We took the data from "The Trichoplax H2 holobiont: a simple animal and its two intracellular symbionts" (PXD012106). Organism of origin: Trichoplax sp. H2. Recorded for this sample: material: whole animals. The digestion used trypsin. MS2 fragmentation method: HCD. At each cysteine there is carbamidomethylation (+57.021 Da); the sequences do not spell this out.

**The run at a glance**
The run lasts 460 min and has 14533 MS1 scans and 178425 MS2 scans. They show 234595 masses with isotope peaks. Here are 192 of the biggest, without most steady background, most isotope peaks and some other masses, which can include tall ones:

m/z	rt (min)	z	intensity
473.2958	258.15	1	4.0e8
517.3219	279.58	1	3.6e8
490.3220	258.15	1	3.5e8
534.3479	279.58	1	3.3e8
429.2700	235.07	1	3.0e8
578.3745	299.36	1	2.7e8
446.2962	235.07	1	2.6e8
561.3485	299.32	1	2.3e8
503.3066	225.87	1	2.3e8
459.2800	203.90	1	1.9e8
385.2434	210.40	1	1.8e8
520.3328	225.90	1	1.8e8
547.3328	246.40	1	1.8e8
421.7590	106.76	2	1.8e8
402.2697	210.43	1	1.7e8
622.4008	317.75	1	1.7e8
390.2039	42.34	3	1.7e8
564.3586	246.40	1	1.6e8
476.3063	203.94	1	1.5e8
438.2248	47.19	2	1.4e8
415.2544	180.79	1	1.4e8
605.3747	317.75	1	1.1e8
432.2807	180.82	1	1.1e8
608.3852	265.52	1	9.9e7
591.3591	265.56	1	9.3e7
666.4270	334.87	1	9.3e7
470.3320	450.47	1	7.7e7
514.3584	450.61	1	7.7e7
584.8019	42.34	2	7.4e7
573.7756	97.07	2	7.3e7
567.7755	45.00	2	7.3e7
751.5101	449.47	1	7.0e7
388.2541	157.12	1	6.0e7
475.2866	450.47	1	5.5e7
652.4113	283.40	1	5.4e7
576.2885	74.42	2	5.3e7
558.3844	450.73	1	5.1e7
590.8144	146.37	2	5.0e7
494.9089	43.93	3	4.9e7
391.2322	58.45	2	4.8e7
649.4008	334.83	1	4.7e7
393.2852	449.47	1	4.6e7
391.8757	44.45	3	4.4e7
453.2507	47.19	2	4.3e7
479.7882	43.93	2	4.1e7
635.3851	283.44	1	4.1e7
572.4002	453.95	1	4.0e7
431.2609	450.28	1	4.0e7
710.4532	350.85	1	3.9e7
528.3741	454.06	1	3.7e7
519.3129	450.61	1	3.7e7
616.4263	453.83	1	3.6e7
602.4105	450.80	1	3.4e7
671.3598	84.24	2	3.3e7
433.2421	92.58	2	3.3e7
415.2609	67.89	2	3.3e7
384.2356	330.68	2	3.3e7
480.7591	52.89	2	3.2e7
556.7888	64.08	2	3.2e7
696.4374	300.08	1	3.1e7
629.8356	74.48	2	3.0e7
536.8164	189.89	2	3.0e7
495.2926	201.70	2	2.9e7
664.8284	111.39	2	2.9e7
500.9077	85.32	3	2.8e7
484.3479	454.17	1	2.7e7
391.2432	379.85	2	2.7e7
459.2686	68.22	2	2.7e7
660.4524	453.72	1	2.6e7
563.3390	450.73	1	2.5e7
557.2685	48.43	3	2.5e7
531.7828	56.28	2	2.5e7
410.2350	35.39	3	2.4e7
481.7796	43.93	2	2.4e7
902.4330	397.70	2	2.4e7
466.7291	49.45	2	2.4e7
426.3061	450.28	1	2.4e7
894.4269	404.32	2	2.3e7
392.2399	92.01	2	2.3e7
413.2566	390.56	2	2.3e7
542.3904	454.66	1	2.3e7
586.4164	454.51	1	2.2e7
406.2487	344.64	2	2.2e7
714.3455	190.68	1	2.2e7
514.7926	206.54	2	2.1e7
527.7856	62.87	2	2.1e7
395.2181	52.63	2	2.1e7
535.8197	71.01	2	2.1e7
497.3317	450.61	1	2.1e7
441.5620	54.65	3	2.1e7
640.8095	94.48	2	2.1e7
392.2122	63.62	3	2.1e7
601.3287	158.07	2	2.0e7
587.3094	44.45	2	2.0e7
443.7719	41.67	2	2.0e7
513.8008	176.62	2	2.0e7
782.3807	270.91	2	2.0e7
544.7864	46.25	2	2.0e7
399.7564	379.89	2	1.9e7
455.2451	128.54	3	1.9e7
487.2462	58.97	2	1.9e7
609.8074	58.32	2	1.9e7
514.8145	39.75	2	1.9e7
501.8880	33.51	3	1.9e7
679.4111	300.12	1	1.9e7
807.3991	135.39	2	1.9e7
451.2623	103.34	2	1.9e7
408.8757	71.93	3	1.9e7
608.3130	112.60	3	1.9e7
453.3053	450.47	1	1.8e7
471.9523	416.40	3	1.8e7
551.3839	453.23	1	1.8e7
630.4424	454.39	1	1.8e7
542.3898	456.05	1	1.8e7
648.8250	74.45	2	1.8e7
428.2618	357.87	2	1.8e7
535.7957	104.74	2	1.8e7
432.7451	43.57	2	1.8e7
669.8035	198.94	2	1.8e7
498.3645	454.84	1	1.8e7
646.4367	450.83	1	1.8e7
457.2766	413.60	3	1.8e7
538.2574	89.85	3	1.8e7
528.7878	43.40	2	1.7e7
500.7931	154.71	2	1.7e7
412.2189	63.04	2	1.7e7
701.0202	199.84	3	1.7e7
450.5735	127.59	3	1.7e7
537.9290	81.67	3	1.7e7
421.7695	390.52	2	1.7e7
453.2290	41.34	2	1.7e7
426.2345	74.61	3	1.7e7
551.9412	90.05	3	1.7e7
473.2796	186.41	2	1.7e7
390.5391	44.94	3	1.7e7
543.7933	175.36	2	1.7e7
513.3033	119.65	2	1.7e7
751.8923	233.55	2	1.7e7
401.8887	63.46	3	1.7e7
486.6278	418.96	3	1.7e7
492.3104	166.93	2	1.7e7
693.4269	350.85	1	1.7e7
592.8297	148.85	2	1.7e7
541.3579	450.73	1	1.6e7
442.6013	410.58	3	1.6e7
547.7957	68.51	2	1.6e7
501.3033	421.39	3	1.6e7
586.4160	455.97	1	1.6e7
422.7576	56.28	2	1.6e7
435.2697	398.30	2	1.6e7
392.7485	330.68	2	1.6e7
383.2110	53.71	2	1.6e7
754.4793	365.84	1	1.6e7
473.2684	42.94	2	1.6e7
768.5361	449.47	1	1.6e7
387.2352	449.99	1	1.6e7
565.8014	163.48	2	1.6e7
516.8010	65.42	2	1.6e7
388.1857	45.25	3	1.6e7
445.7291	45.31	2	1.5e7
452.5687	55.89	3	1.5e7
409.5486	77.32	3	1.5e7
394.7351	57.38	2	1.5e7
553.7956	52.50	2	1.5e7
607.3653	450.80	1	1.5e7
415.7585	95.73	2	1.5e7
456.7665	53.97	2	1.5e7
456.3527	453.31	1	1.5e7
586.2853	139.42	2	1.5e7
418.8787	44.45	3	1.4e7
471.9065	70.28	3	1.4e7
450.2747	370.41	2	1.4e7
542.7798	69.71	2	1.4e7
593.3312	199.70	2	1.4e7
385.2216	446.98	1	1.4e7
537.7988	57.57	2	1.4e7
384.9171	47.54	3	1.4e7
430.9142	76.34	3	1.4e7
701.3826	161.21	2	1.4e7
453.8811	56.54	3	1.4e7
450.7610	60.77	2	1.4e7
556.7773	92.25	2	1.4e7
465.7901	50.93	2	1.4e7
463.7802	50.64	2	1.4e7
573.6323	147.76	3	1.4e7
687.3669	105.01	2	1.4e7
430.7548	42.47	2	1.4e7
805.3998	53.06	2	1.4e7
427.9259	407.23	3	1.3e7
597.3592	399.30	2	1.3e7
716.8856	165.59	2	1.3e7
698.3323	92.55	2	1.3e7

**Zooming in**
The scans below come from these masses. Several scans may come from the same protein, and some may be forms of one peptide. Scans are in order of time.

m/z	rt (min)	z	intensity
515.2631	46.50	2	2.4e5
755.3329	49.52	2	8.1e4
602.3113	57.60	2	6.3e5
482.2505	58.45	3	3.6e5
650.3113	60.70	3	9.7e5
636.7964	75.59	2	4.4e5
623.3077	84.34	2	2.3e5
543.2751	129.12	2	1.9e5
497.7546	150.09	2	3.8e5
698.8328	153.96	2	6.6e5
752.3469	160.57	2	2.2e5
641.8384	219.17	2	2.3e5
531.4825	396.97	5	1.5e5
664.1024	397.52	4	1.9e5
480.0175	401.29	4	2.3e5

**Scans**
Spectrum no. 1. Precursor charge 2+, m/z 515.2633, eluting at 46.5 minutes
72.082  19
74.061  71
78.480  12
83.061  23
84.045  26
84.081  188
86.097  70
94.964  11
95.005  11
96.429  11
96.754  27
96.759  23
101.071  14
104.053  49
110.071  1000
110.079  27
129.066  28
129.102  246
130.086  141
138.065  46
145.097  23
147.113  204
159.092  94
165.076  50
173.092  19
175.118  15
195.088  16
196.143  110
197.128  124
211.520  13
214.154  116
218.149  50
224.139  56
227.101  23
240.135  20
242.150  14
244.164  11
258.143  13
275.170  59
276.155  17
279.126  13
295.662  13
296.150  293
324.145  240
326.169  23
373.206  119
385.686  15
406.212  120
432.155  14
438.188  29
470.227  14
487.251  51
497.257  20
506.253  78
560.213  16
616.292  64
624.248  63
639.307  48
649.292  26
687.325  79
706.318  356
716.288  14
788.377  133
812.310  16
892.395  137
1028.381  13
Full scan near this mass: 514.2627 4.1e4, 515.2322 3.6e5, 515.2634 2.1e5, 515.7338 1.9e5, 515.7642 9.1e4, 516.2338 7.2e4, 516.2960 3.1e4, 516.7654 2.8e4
Peak assignments:
| m/z | ion |
|---|---|
| 147.113 | y1+ +K |
| 276.155 | y2+ +E |
| 373.206 | y3+ +P |
| 487.251 | y4+ +N |
| 616.292 | y5+ +E |
| 687.325 | y6+ +A |
| 788.377 | y7+ +T |
| 242.150 | b2+ +QI |
| 129.102 | y1-H2O+ |
| 130.086 | y1-NH3+ |
| 258.143 | y2-H2O+ |
| 470.227 | y4-NH3+ |
| 385.686 | y7-H2O++ |
| 224.139 | b2-H2O+ |
| 326.169 | b3-NH3+ |
| 639.307 | b6-H2O+ |
| 101.071 | a1+ |
| 214.154 | a2+ |
| 506.253 | p-H2O++ |
| 74.061 | imm T |
| 84.045 | imm E-H2O |
| 84.081 | imm K-NH3 |
| 86.097 | imm L/I |
Putative IDs:
  QITAENPEK - 0.99
From: Cytosolic purine 5'-nucleotidase (TRIADDRAFT_64353, B3SB65, Trichoplax adhaerens)
Probably mixed in: HWGGGEMGAK (2+, m/z 515.23): y2+ 218.149, y3+ 275.170, b2+ 324.145, y4+ 406.212, b4+ 438.188, b6+ 624.248, y7+ 649.292, y8+ 706.318, b8+ 812.310, y9+ 892.395

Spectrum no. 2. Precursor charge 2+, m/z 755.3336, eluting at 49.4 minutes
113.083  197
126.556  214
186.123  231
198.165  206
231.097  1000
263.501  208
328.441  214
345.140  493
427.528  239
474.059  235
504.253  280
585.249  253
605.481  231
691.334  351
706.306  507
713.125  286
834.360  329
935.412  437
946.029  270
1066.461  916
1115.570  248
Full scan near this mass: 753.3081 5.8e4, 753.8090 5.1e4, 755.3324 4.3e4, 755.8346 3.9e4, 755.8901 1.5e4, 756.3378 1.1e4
Peak assignments:
| m/z | ion |
|---|---|
| 1066.461 | y9+ |
| 231.097 | b2+ +ET |
Putative IDs:
  ETVNRANSDCDTK - 0.60
From: Bromodomain adjacent to zinc finger domain protein 2B (TRIADDRAFT_53787, B3RQ60, Trichoplax adhaerens), if the peptide is right

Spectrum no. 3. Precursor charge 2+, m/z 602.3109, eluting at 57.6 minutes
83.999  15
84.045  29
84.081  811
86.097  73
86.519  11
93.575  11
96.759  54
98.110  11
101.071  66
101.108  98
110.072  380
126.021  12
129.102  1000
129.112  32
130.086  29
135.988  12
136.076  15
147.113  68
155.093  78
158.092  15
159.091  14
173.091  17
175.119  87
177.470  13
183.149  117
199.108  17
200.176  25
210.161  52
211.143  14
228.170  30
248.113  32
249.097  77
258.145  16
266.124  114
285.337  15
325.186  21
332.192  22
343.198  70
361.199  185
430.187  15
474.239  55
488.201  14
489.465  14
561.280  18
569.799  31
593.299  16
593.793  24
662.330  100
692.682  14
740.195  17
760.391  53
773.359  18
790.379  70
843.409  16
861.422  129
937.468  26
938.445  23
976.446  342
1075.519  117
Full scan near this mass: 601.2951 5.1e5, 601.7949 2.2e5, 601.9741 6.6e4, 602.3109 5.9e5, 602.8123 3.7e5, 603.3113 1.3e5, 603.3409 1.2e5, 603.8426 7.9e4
Peak assignments: none
Putative IDs: no peptide assigned

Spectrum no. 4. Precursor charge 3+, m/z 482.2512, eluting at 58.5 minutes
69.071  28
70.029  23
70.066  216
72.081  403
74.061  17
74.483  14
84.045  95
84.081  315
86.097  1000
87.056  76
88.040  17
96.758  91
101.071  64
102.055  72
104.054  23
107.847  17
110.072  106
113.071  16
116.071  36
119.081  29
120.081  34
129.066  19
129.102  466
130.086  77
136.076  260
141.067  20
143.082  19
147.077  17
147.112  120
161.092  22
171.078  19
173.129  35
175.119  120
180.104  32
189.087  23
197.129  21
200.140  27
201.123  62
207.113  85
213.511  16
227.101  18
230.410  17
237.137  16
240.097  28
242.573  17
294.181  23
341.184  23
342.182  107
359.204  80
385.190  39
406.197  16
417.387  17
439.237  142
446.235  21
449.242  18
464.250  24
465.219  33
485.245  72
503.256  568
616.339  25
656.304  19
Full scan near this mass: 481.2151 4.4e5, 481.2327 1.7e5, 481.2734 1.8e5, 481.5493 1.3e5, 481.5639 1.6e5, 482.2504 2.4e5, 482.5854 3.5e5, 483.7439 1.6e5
Peak assignments:
| m/z | ion |
|---|---|
| 175.119 | y1+ +R |
| 359.204 | y3+ +PS |
| 180.104 | y3++ |
| 446.235 | y4+ +S |
| 503.256 | y5+ +G |
| 616.339 | y6+ +I |
| 200.140 | b2+ +AK |
| 485.245 | y5-H2O+ |
| 406.197 | b8-H2O++ |
| 173.129 | internal SI-CO |
| 201.123 | internal SI |
| 70.066 | imm P |
| 84.045 | imm E-H2O |
| 84.081 | imm K-NH3 |
| 86.097 | imm L/I |
| 87.056 | imm N |
| 88.040 | imm D |
| 102.055 | imm E |
Putative IDs:
  AKEAIDNSIGSPSR - 0.90
From: Outer dynein arm-docking complex subunit 4 (TRIADDRAFT_30804, B3S849, Trichoplax adhaerens)

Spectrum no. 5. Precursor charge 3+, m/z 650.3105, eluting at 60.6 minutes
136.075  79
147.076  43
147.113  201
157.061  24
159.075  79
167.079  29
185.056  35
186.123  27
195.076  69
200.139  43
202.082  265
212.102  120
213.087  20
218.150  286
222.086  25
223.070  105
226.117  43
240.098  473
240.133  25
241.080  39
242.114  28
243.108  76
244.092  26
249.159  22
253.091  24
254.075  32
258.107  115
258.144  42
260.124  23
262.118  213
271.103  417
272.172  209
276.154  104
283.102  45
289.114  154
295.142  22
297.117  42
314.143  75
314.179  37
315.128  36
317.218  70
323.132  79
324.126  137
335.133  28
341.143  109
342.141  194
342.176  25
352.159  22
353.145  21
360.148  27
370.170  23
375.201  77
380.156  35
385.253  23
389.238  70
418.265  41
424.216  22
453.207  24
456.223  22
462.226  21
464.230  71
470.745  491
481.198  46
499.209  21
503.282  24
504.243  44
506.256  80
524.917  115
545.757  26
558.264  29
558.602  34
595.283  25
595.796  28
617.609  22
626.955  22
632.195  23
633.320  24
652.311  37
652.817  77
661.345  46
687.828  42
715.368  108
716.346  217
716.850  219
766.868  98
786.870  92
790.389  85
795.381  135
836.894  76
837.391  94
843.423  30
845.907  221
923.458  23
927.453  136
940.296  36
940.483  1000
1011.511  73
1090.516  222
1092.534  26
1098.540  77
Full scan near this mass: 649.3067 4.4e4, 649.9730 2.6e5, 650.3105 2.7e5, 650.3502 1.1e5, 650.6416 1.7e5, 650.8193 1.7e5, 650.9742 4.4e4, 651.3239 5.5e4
Peak assignments:
| m/z | ion |
|---|---|
| 147.113 | y1+ +K |
| 218.150 | y2+ +A |
| 317.218 | y3+ +V |
| 418.265 | y4+ +T |
| 661.345 | y6+ +NE |
| 790.389 | y7+ +E |
| 927.453 | y8+ +H |
| 464.230 | y8++ |
| 1090.516 | y9+ +Y |
| 545.757 | y9++ |
| 652.311 | y11++ +NV |
| 687.828 | y12++ +A |
| 716.346 | y13++ +G |
| 766.868 | y14++ +T |
| 795.381 | y15++ +G |
| 845.907 | y16++ +T |
| 258.107 | b2+ +EQ |
| 200.139 | y2-H2O+ |
| 786.870 | y15-NH3++ |
| 836.894 | y16-H2O++ |
| 837.391 | y16-NH3++ |
| 240.098 | b2-H2O+ |
| 241.080 | b2-NH3+ |
| 341.143 | b3-H2O+ |
| 499.209 | b5-H2O+ |
| 242.114 | internal TGT-H2O |
| 243.108 | internal GAN |
| 260.124 | internal TGT |
| 342.176 | internal GANV |
| 136.075 | imm Y |
| 652.817 | y11++ 13C |
| 716.850 | y13++ 13C |
Putative IDs:
  EQTGTGANVYHENETVAK via the M+1 peak - 0.90
From: Vacuolar protein sorting-associated protein 26 (TRIADDRAFT_63173, B3RKP8, Trichoplax adhaerens)

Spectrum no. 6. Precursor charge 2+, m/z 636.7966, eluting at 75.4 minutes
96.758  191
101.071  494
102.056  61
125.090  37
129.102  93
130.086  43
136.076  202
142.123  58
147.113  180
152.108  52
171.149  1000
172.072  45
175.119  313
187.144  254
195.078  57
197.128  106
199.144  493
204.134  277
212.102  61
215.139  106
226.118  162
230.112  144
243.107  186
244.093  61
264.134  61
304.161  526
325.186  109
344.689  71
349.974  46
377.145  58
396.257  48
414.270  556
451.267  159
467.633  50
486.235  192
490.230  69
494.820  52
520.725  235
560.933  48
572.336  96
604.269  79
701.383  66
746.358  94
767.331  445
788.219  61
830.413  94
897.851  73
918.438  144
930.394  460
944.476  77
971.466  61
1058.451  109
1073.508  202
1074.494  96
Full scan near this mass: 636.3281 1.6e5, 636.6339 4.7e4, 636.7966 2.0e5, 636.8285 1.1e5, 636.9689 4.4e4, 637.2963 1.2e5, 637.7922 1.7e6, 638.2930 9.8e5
Peak assignments:
| m/z | ion |
|---|---|
| 175.119 | y1+ +R |
| 304.161 | y2+ +E |
| 490.230 | y4+ +AD |
| 604.269 | y5+ +N |
| 767.331 | y6+ +Y |
| 930.394 | y7+ +Y |
| 1058.451 | y8+ +Q |
| 215.139 | b2+ +LT |
| 520.725 | y8-H2O++ |
| 197.128 | b2-H2O+ |
| 325.186 | b3-H2O+ |
| 187.144 | a2+ |
| 101.071 | imm Q |
| 102.056 | imm E |
| 136.076 | imm Y |
Putative IDs:
  LTQYYNADER - 0.99
From: Cytosolic purine 5'-nucleotidase (TRIADDRAFT_64353, B3SB65, Trichoplax adhaerens)
Probably mixed in: VVENEESAPLGK (2+, m/z 636.33): y1+ 147.113, b2+ 199.144, y2+ 204.134, y4+ 414.270, y6+ 572.336, y7+ 701.383, y10+ 1073.508

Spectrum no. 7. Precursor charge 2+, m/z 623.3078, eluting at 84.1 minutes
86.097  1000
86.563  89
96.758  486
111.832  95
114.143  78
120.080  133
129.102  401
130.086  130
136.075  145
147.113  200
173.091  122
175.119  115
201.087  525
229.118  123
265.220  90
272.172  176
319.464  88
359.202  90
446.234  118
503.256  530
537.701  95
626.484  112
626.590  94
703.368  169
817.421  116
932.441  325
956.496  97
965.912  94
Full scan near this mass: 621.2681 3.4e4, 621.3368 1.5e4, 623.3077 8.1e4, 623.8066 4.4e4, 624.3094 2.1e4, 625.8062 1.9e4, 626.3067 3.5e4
Relative to scan 4, the neutral mass is about 199.13 Da lighter. The peaks in common include scan 4's y1+, y3+, y4+ and y5+.
Peak assignments:
| m/z | ion |
|---|---|
| 175.119 | y1+ +R |
| 359.202 | y3+ +PS |
| 446.234 | y4+ +S |
| 503.256 | y5+ +G |
| 703.368 | y7+ +SI |
| 817.421 | y8+ +N |
| 932.441 | y9+ +D |
| 201.087 | b2+ +EA |
| 173.091 | a2+ |
| 229.118 | internal ID |
| 86.097 | imm L/I |
Putative IDs:
  EAIDNSIGSPSR - 0.99
From: Outer dynein arm-docking complex subunit 4 (TRIADDRAFT_30804, B3S849, Trichoplax adhaerens)

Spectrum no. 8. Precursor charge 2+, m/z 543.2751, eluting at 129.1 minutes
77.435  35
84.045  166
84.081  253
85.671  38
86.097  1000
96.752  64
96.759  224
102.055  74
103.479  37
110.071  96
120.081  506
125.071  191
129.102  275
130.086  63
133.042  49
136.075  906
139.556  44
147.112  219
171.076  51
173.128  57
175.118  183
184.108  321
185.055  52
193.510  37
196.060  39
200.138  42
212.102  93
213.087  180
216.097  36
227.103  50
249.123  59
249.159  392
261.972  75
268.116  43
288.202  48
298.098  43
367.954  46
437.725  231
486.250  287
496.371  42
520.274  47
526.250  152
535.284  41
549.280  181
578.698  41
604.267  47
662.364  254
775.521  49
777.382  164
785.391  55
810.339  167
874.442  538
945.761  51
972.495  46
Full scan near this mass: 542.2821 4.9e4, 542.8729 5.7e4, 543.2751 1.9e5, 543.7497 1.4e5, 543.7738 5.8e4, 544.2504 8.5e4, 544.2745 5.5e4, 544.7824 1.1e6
Peak assignments:
| m/z | ion |
|---|---|
| 175.118 | y1+ +R |
| 288.202 | y2+ +L |
| 549.280 | y4+ +TC |
| 662.364 | y5+ +I |
| 777.382 | y6+ +D |
| 874.442 | y7+ +P |
| 437.725 | y7++ |
| 486.250 | y8++ +P |
| 212.102 | b2+ +NP |
| 184.108 | a2+ |
| 86.097 | imm L/I |
| 133.042 | imm C(cam) |
Putative IDs:
  NPPDITCLR - 0.99
From: Cytosolic purine 5'-nucleotidase (TRIADDRAFT_64353, B3SB65, Trichoplax adhaerens)

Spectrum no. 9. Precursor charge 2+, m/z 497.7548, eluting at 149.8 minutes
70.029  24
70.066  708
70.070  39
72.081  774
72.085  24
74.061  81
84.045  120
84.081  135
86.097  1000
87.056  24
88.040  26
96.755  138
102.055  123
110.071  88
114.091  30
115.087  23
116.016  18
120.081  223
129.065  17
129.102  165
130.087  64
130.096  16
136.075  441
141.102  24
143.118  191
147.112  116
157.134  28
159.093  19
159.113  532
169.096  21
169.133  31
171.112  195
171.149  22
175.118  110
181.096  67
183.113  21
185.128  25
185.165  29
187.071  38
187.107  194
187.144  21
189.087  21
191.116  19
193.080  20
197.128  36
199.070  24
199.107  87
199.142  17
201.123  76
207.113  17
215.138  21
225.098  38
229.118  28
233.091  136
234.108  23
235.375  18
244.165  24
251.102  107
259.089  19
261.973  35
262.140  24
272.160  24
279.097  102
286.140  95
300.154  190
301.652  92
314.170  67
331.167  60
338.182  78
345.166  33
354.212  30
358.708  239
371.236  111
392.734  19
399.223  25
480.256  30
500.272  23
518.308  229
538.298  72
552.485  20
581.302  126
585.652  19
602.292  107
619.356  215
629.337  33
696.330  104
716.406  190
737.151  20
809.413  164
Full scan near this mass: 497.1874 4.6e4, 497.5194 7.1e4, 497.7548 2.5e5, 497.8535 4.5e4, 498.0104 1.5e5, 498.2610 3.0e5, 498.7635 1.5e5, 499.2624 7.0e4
Peak assignments:
| m/z | ion |
|---|---|
| 175.118 | y1+ +R |
| 371.236 | y3+ +PV |
| 518.308 | y4+ +F |
| 619.356 | y5+ +T |
| 716.406 | y6+ +P |
| 358.708 | y6++ |
| 279.097 | b2+ +YD |
| 354.212 | y3-NH3+ |
| 251.102 | a2+ |
| 70.066 | imm P |
| 72.081 | imm V |
| 74.061 | imm T |
| 88.040 | imm D |
| 120.081 | imm F |
| 136.075 | imm Y |
Putative IDs:
  YDPTFPVR - 0.95
From: Cytosolic purine 5'-nucleotidase (TRIADDRAFT_64353, B3SB65, Trichoplax adhaerens)
Probably mixed in: SVLDTSFAR (2+, m/z 498.26): b2+ 187.107, y4+ 480.256, y5+ 581.302, y6+ 696.330, y7+ 809.413

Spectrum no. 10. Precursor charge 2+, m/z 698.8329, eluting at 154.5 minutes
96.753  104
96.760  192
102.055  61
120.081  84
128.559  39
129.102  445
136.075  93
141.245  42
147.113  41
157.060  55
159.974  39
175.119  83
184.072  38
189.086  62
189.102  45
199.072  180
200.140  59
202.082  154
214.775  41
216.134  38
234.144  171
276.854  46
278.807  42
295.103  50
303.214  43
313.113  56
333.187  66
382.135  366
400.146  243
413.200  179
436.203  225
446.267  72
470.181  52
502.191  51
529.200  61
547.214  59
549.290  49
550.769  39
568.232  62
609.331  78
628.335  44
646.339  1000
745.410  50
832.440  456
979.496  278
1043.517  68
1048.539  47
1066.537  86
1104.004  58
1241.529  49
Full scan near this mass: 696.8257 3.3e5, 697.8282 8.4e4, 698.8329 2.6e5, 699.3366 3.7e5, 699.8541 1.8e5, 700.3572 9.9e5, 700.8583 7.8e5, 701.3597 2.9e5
Peak assignments:
| m/z | ion |
|---|---|
| 147.113 | y1+ +K |
| 234.144 | y2+ +S |
| 436.203 | y4+ +SD |
| 549.290 | y5+ +L |
| 646.339 | y6+ +P |
| 745.410 | y7+ +V |
| 832.440 | y8+ +S |
| 979.496 | y9+ +F |
| 1066.537 | y10+ +S |
| 129.102 | y1-H2O+ |
| 216.134 | y2-H2O+ |
| 628.335 | y6-H2O+ |
| 1048.539 | y10-H2O+ |
| 199.072 | b2-H2O+ |
| 313.113 | b3-H2O+ |
| 400.146 | b4-H2O+ |
| 547.214 | b5-H2O+ |
| 102.055 | a1+ |
| 189.086 | a2+ |
| 184.072 | internal SN-H2O |
| 202.082 | internal SN |
| 413.200 | internal PLSD |
| 120.081 | imm F |
Putative IDs:
  ESNSFSVPLSDSK - 0.99
From: Cytosolic purine 5'-nucleotidase (TRIADDRAFT_64353, B3SB65, Trichoplax adhaerens)

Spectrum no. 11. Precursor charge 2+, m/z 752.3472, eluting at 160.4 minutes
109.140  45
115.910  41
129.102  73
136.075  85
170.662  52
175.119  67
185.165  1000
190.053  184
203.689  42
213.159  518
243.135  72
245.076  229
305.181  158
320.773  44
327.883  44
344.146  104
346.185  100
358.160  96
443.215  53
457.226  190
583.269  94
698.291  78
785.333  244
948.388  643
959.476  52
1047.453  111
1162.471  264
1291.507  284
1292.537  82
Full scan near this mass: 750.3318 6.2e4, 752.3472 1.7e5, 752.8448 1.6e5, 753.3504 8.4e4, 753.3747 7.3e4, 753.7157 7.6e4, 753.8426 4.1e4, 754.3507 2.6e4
Peak assignments:
| m/z | ion |
|---|---|
| 305.181 | y3+ +SAK |
| 583.269 | y5+ +YD |
| 698.291 | y6+ +D |
| 785.333 | y7+ +S |
| 948.388 | y8+ +Y |
| 1047.453 | y9+ +V |
| 1162.471 | y10+ +D |
| 1291.507 | y11+ +E |
| 213.159 | b2+ +VL |
| 457.226 | b4+ +ED |
| 129.102 | y1-H2O+ |
| 185.165 | a2+ |
| 243.135 | internal LE |
| 245.076 | internal ED |
| 344.146 | internal EDV |
| 358.160 | internal LED |
| 136.075 | imm Y |
Putative IDs:
  VLEDVYSDYDSAK - 0.99
From: Cytosolic purine 5'-nucleotidase (TRIADDRAFT_64353, B3SB65, Trichoplax adhaerens)

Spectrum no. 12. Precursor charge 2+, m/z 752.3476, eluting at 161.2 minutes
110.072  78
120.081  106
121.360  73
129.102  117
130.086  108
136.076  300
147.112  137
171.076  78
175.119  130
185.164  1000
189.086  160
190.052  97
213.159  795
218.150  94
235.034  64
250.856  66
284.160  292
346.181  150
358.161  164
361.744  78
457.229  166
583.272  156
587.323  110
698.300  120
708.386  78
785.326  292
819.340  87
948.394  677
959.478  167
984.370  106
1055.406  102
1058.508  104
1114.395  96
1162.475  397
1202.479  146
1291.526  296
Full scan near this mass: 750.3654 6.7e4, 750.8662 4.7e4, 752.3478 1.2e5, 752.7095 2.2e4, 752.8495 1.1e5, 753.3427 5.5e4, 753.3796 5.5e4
The same precursor as scan 11. The peaks in common include that scan's b2+, b4+, y5+, y6+, y7+, y8+, y10+ and y11+.
Peak assignments:
| m/z | ion |
|---|---|
| 147.112 | y1+ +K |
| 218.150 | y2+ +A |
| 583.272 | y5+ +YDS |
| 698.300 | y6+ +D |
| 785.326 | y7+ +S |
| 948.394 | y8+ +Y |
| 1162.475 | y10+ +DV |
| 1291.526 | y11+ +E |
| 213.159 | b2+ +VL |
| 457.229 | b4+ +ED |
| 129.102 | y1-H2O+ |
| 130.086 | y1-NH3+ |
| 185.164 | a2+ |
| 358.161 | internal LED |
| 136.076 | imm Y |
Putative IDs:
  VLEDVYSDYDSAK - 0.99
From: Cytosolic purine 5'-nucleotidase (TRIADDRAFT_64353, B3SB65, Trichoplax adhaerens)

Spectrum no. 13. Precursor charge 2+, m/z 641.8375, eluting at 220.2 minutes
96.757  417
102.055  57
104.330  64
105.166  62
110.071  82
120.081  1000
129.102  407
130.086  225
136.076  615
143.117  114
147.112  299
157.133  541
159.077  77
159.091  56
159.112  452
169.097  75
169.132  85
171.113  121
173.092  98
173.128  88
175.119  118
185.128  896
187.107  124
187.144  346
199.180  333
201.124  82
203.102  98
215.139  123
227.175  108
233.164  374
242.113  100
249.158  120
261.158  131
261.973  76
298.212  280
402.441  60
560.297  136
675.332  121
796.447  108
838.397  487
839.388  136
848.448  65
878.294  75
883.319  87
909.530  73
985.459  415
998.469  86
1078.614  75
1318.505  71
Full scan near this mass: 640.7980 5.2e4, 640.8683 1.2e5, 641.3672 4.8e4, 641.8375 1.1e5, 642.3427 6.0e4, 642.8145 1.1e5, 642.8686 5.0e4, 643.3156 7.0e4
Peak assignments:
| m/z | ion |
|---|---|
| 147.112 | y1+ +K |
| 560.297 | y5+ |
| 675.332 | y6+ +D |
| 838.397 | y7+ +Y |
| 985.459 | y8+ +F |
| 185.128 | b2+ +LA |
| 298.212 | b3+ +L |
| 129.102 | y1-H2O+ |
| 130.086 | y1-NH3+ |
| 157.133 | a2+ |
| 233.164 | internal LF-CO |
| 261.158 | internal LF |
| 102.055 | imm E |
| 120.081 | imm F |
| 136.076 | imm Y |
Putative IDs:
  LALFYDGENIK - 0.99
From: Vacuolar protein sorting-associated protein 26 (TRIADDRAFT_63173, B3RKP8, Trichoplax adhaerens)

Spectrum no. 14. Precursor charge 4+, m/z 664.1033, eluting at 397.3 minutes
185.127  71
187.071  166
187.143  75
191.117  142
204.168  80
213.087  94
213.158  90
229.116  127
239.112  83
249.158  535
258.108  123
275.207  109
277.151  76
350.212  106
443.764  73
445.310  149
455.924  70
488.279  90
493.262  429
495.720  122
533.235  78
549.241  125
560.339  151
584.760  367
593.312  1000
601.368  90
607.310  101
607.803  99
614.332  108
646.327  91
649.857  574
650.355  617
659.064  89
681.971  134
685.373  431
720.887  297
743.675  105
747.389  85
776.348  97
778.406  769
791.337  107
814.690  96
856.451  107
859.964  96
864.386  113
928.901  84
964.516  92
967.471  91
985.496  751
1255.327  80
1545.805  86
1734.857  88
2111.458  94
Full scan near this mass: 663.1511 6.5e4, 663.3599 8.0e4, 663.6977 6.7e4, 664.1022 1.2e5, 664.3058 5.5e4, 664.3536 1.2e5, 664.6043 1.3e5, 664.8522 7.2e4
Peak assignments:
| m/z | ion |
|---|---|
| 275.207 | y2+ +KK |
| 445.310 | y4+ +GL |
| 560.339 | y5+ +D |
| 593.312 | y11++ |
| 649.857 | y12++ +L |
| 685.373 | y13++ +A |
| 720.887 | y14++ +A |
| 778.406 | y15++ +D |
| 277.151 | b2+ +YI |
| 614.332 | b5+ +VHT |
| 856.451 | b7+ +LE |
| 985.496 | b8+ +E |
| 493.262 | b8++ |
| 607.310 | b10++ +ID |
| 967.471 | b8-H2O+ |
| 249.158 | a2+ |
| 185.127 | internal AL |
| 187.071 | internal DA |
| 213.087 | internal PD |
| 213.158 | internal IV |
| 229.116 | internal ID |
| 239.112 | internal HT |
| 258.108 | internal DAA |
| 650.355 | y12++ 13C |
Putative IDs:
  YIVHTLEEIDAALAEGRPDDGLKK - 0.99
From: Outer dynein arm-docking complex subunit 4 (TRIADDRAFT_30804, B3S849, Trichoplax adhaerens)

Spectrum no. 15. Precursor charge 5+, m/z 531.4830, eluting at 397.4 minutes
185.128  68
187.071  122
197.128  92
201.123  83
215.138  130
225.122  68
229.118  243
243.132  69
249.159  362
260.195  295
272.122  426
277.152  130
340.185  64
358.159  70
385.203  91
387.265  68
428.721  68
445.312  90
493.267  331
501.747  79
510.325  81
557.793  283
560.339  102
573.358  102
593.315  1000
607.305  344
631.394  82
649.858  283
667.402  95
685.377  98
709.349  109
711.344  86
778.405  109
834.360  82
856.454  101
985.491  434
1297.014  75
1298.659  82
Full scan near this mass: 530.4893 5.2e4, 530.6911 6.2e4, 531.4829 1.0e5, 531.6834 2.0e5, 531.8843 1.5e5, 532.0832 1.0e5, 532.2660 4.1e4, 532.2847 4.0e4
Same neutral mass as scan 14, in a different charge state and at about the same time. Shared peaks include scan 14's b8+, b10++, y4+, y5+, y11++, y12++, y13++ and y15++.
Peak assignments:
| m/z | ion |
|---|---|
| 445.312 | y4+ |
| 560.339 | y5+ +D |
| 493.267 | y9++ |
| 557.793 | y10++ +E |
| 593.315 | y11++ +A |
| 649.858 | y12++ +L |
| 685.377 | y13++ +A |
| 778.405 | y15++ +DA |
| 277.152 | b2+ +YI |
| 856.454 | b7+ |
| 985.491 | b8+ +E |
| 607.305 | b10++ +ID |
| 249.159 | a2+ |
| 185.128 | internal AL |
| 187.071 | internal DA |
| 197.128 | internal TL-H2O |
| 201.123 | internal ID-CO |
| 215.138 | internal TL |
| 225.122 | internal LE-H2O |
| 229.118 | internal ID |
| 243.132 | internal LE |
| 358.159 | internal EID |
Putative IDs:
  YIVHTLEEIDAALAEGRPDDGLKK - 0.99
From: Outer dynein arm-docking complex subunit 4 (TRIADDRAFT_30804, B3S849, Trichoplax adhaerens)

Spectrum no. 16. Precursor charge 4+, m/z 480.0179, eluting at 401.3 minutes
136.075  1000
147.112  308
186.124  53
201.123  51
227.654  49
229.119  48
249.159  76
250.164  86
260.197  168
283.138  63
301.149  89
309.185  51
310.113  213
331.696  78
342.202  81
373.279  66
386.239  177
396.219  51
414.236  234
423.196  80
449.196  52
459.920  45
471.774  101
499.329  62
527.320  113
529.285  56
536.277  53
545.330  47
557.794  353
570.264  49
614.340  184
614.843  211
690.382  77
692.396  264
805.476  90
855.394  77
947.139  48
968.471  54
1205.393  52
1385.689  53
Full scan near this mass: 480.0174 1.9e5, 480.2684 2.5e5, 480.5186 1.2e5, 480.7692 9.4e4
Peak assignments:
| m/z | ion |
|---|---|
| 147.112 | y1+ +K |
| 260.197 | y2+ +L |
| 373.279 | y3+ +I |
| 545.330 | y5+ +GD |
| 692.396 | y6+ +F |
| 805.476 | y7+ +I |
| 471.774 | y8++ +H |
| 529.285 | y9++ +D |
| 557.794 | y10++ +G |
| 614.340 | y11++ +L |
| 186.124 | b2+ +GK |
| 301.149 | b3+ +D |
| 414.236 | b4+ +I |
| 527.320 | b5+ +L |
| 690.382 | b6+ +Y |
| 283.138 | b3-H2O+ |
| 396.219 | b4-H2O+ |
| 386.239 | a4+ |
| 201.123 | internal DI-CO |
| 229.119 | internal DI |
| 310.113 | internal GDH |
| 342.202 | internal DIL |
| 423.196 | internal LGDH |
| 136.075 | imm Y |
| 614.843 | y11++ 13C |
Putative IDs:
  GKDILYLGDHIFGDILK - 0.99
From: Cytosolic purine 5'-nucleotidase (TRIADDRAFT_64353, B3SB65, Trichoplax adhaerens)

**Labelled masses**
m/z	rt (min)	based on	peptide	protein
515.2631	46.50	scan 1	QITAENPEK	Cytosolic purine 5'-nucleotidase (B3SB65)
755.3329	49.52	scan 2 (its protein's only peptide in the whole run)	ETVNRANSDCDTK (uncertain)	Bromodomain adjacent to zinc finger domain protein 2B (B3RQ60), if the peptide is right (rests on one peptide)
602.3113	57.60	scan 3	unknown	-
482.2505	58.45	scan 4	AKEAIDNSIGSPSR	Outer dynein arm-docking complex subunit 4 (B3S849)
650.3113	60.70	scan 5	EQTGTGANVYHENETVAK via the M+1 peak	Vacuolar protein sorting-associated protein 26 (B3RKP8)
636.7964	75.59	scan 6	LTQYYNADER	Cytosolic purine 5'-nucleotidase (B3SB65)
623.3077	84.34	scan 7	EAIDNSIGSPSR	Outer dynein arm-docking complex subunit 4 (B3S849)
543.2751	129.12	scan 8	NPPDITCLR	Cytosolic purine 5'-nucleotidase (B3SB65)
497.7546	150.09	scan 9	YDPTFPVR	Cytosolic purine 5'-nucleotidase (B3SB65)
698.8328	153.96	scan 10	ESNSFSVPLSDSK	Cytosolic purine 5'-nucleotidase (B3SB65)
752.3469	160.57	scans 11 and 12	VLEDVYSDYDSAK	Cytosolic purine 5'-nucleotidase (B3SB65)
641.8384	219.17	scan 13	LALFYDGENIK	Vacuolar protein sorting-associated protein 26 (B3RKP8)
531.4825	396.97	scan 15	YIVHTLEEIDAALAEGRPDDGLKK	Outer dynein arm-docking complex subunit 4 (B3S849)
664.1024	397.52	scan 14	YIVHTLEEIDAALAEGRPDDGLKK	Outer dynein arm-docking complex subunit 4 (B3S849)
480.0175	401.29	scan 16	GKDILYLGDHIFGDILK	Cytosolic purine 5'-nucleotidase (B3SB65)

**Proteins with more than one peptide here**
- Scans 1, 6, 8, 9, 10, 11, 12 and 16: 7 peptides of Cytosolic purine 5'-nucleotidase (TRIADDRAFT_64353, B3SB65, Trichoplax adhaerens). These scans cover residues 17-26, 97-104, 221-229, 344-360, 399-420 and 523-535 of its 582 residues.
- Scans 4, 7, 14 and 15: 3 peptides of Outer dynein arm-docking complex subunit 4 (TRIADDRAFT_30804, B3S849, Trichoplax adhaerens). These scans cover residues 131-144 and 275-298 of its 589 residues.
- Scans 5 and 13: 2 peptides of Vacuolar protein sorting-associated protein 26 (TRIADDRAFT_63173, B3RKP8, Trichoplax adhaerens). These scans cover residues 36-46 and 206-223 of its 302 residues.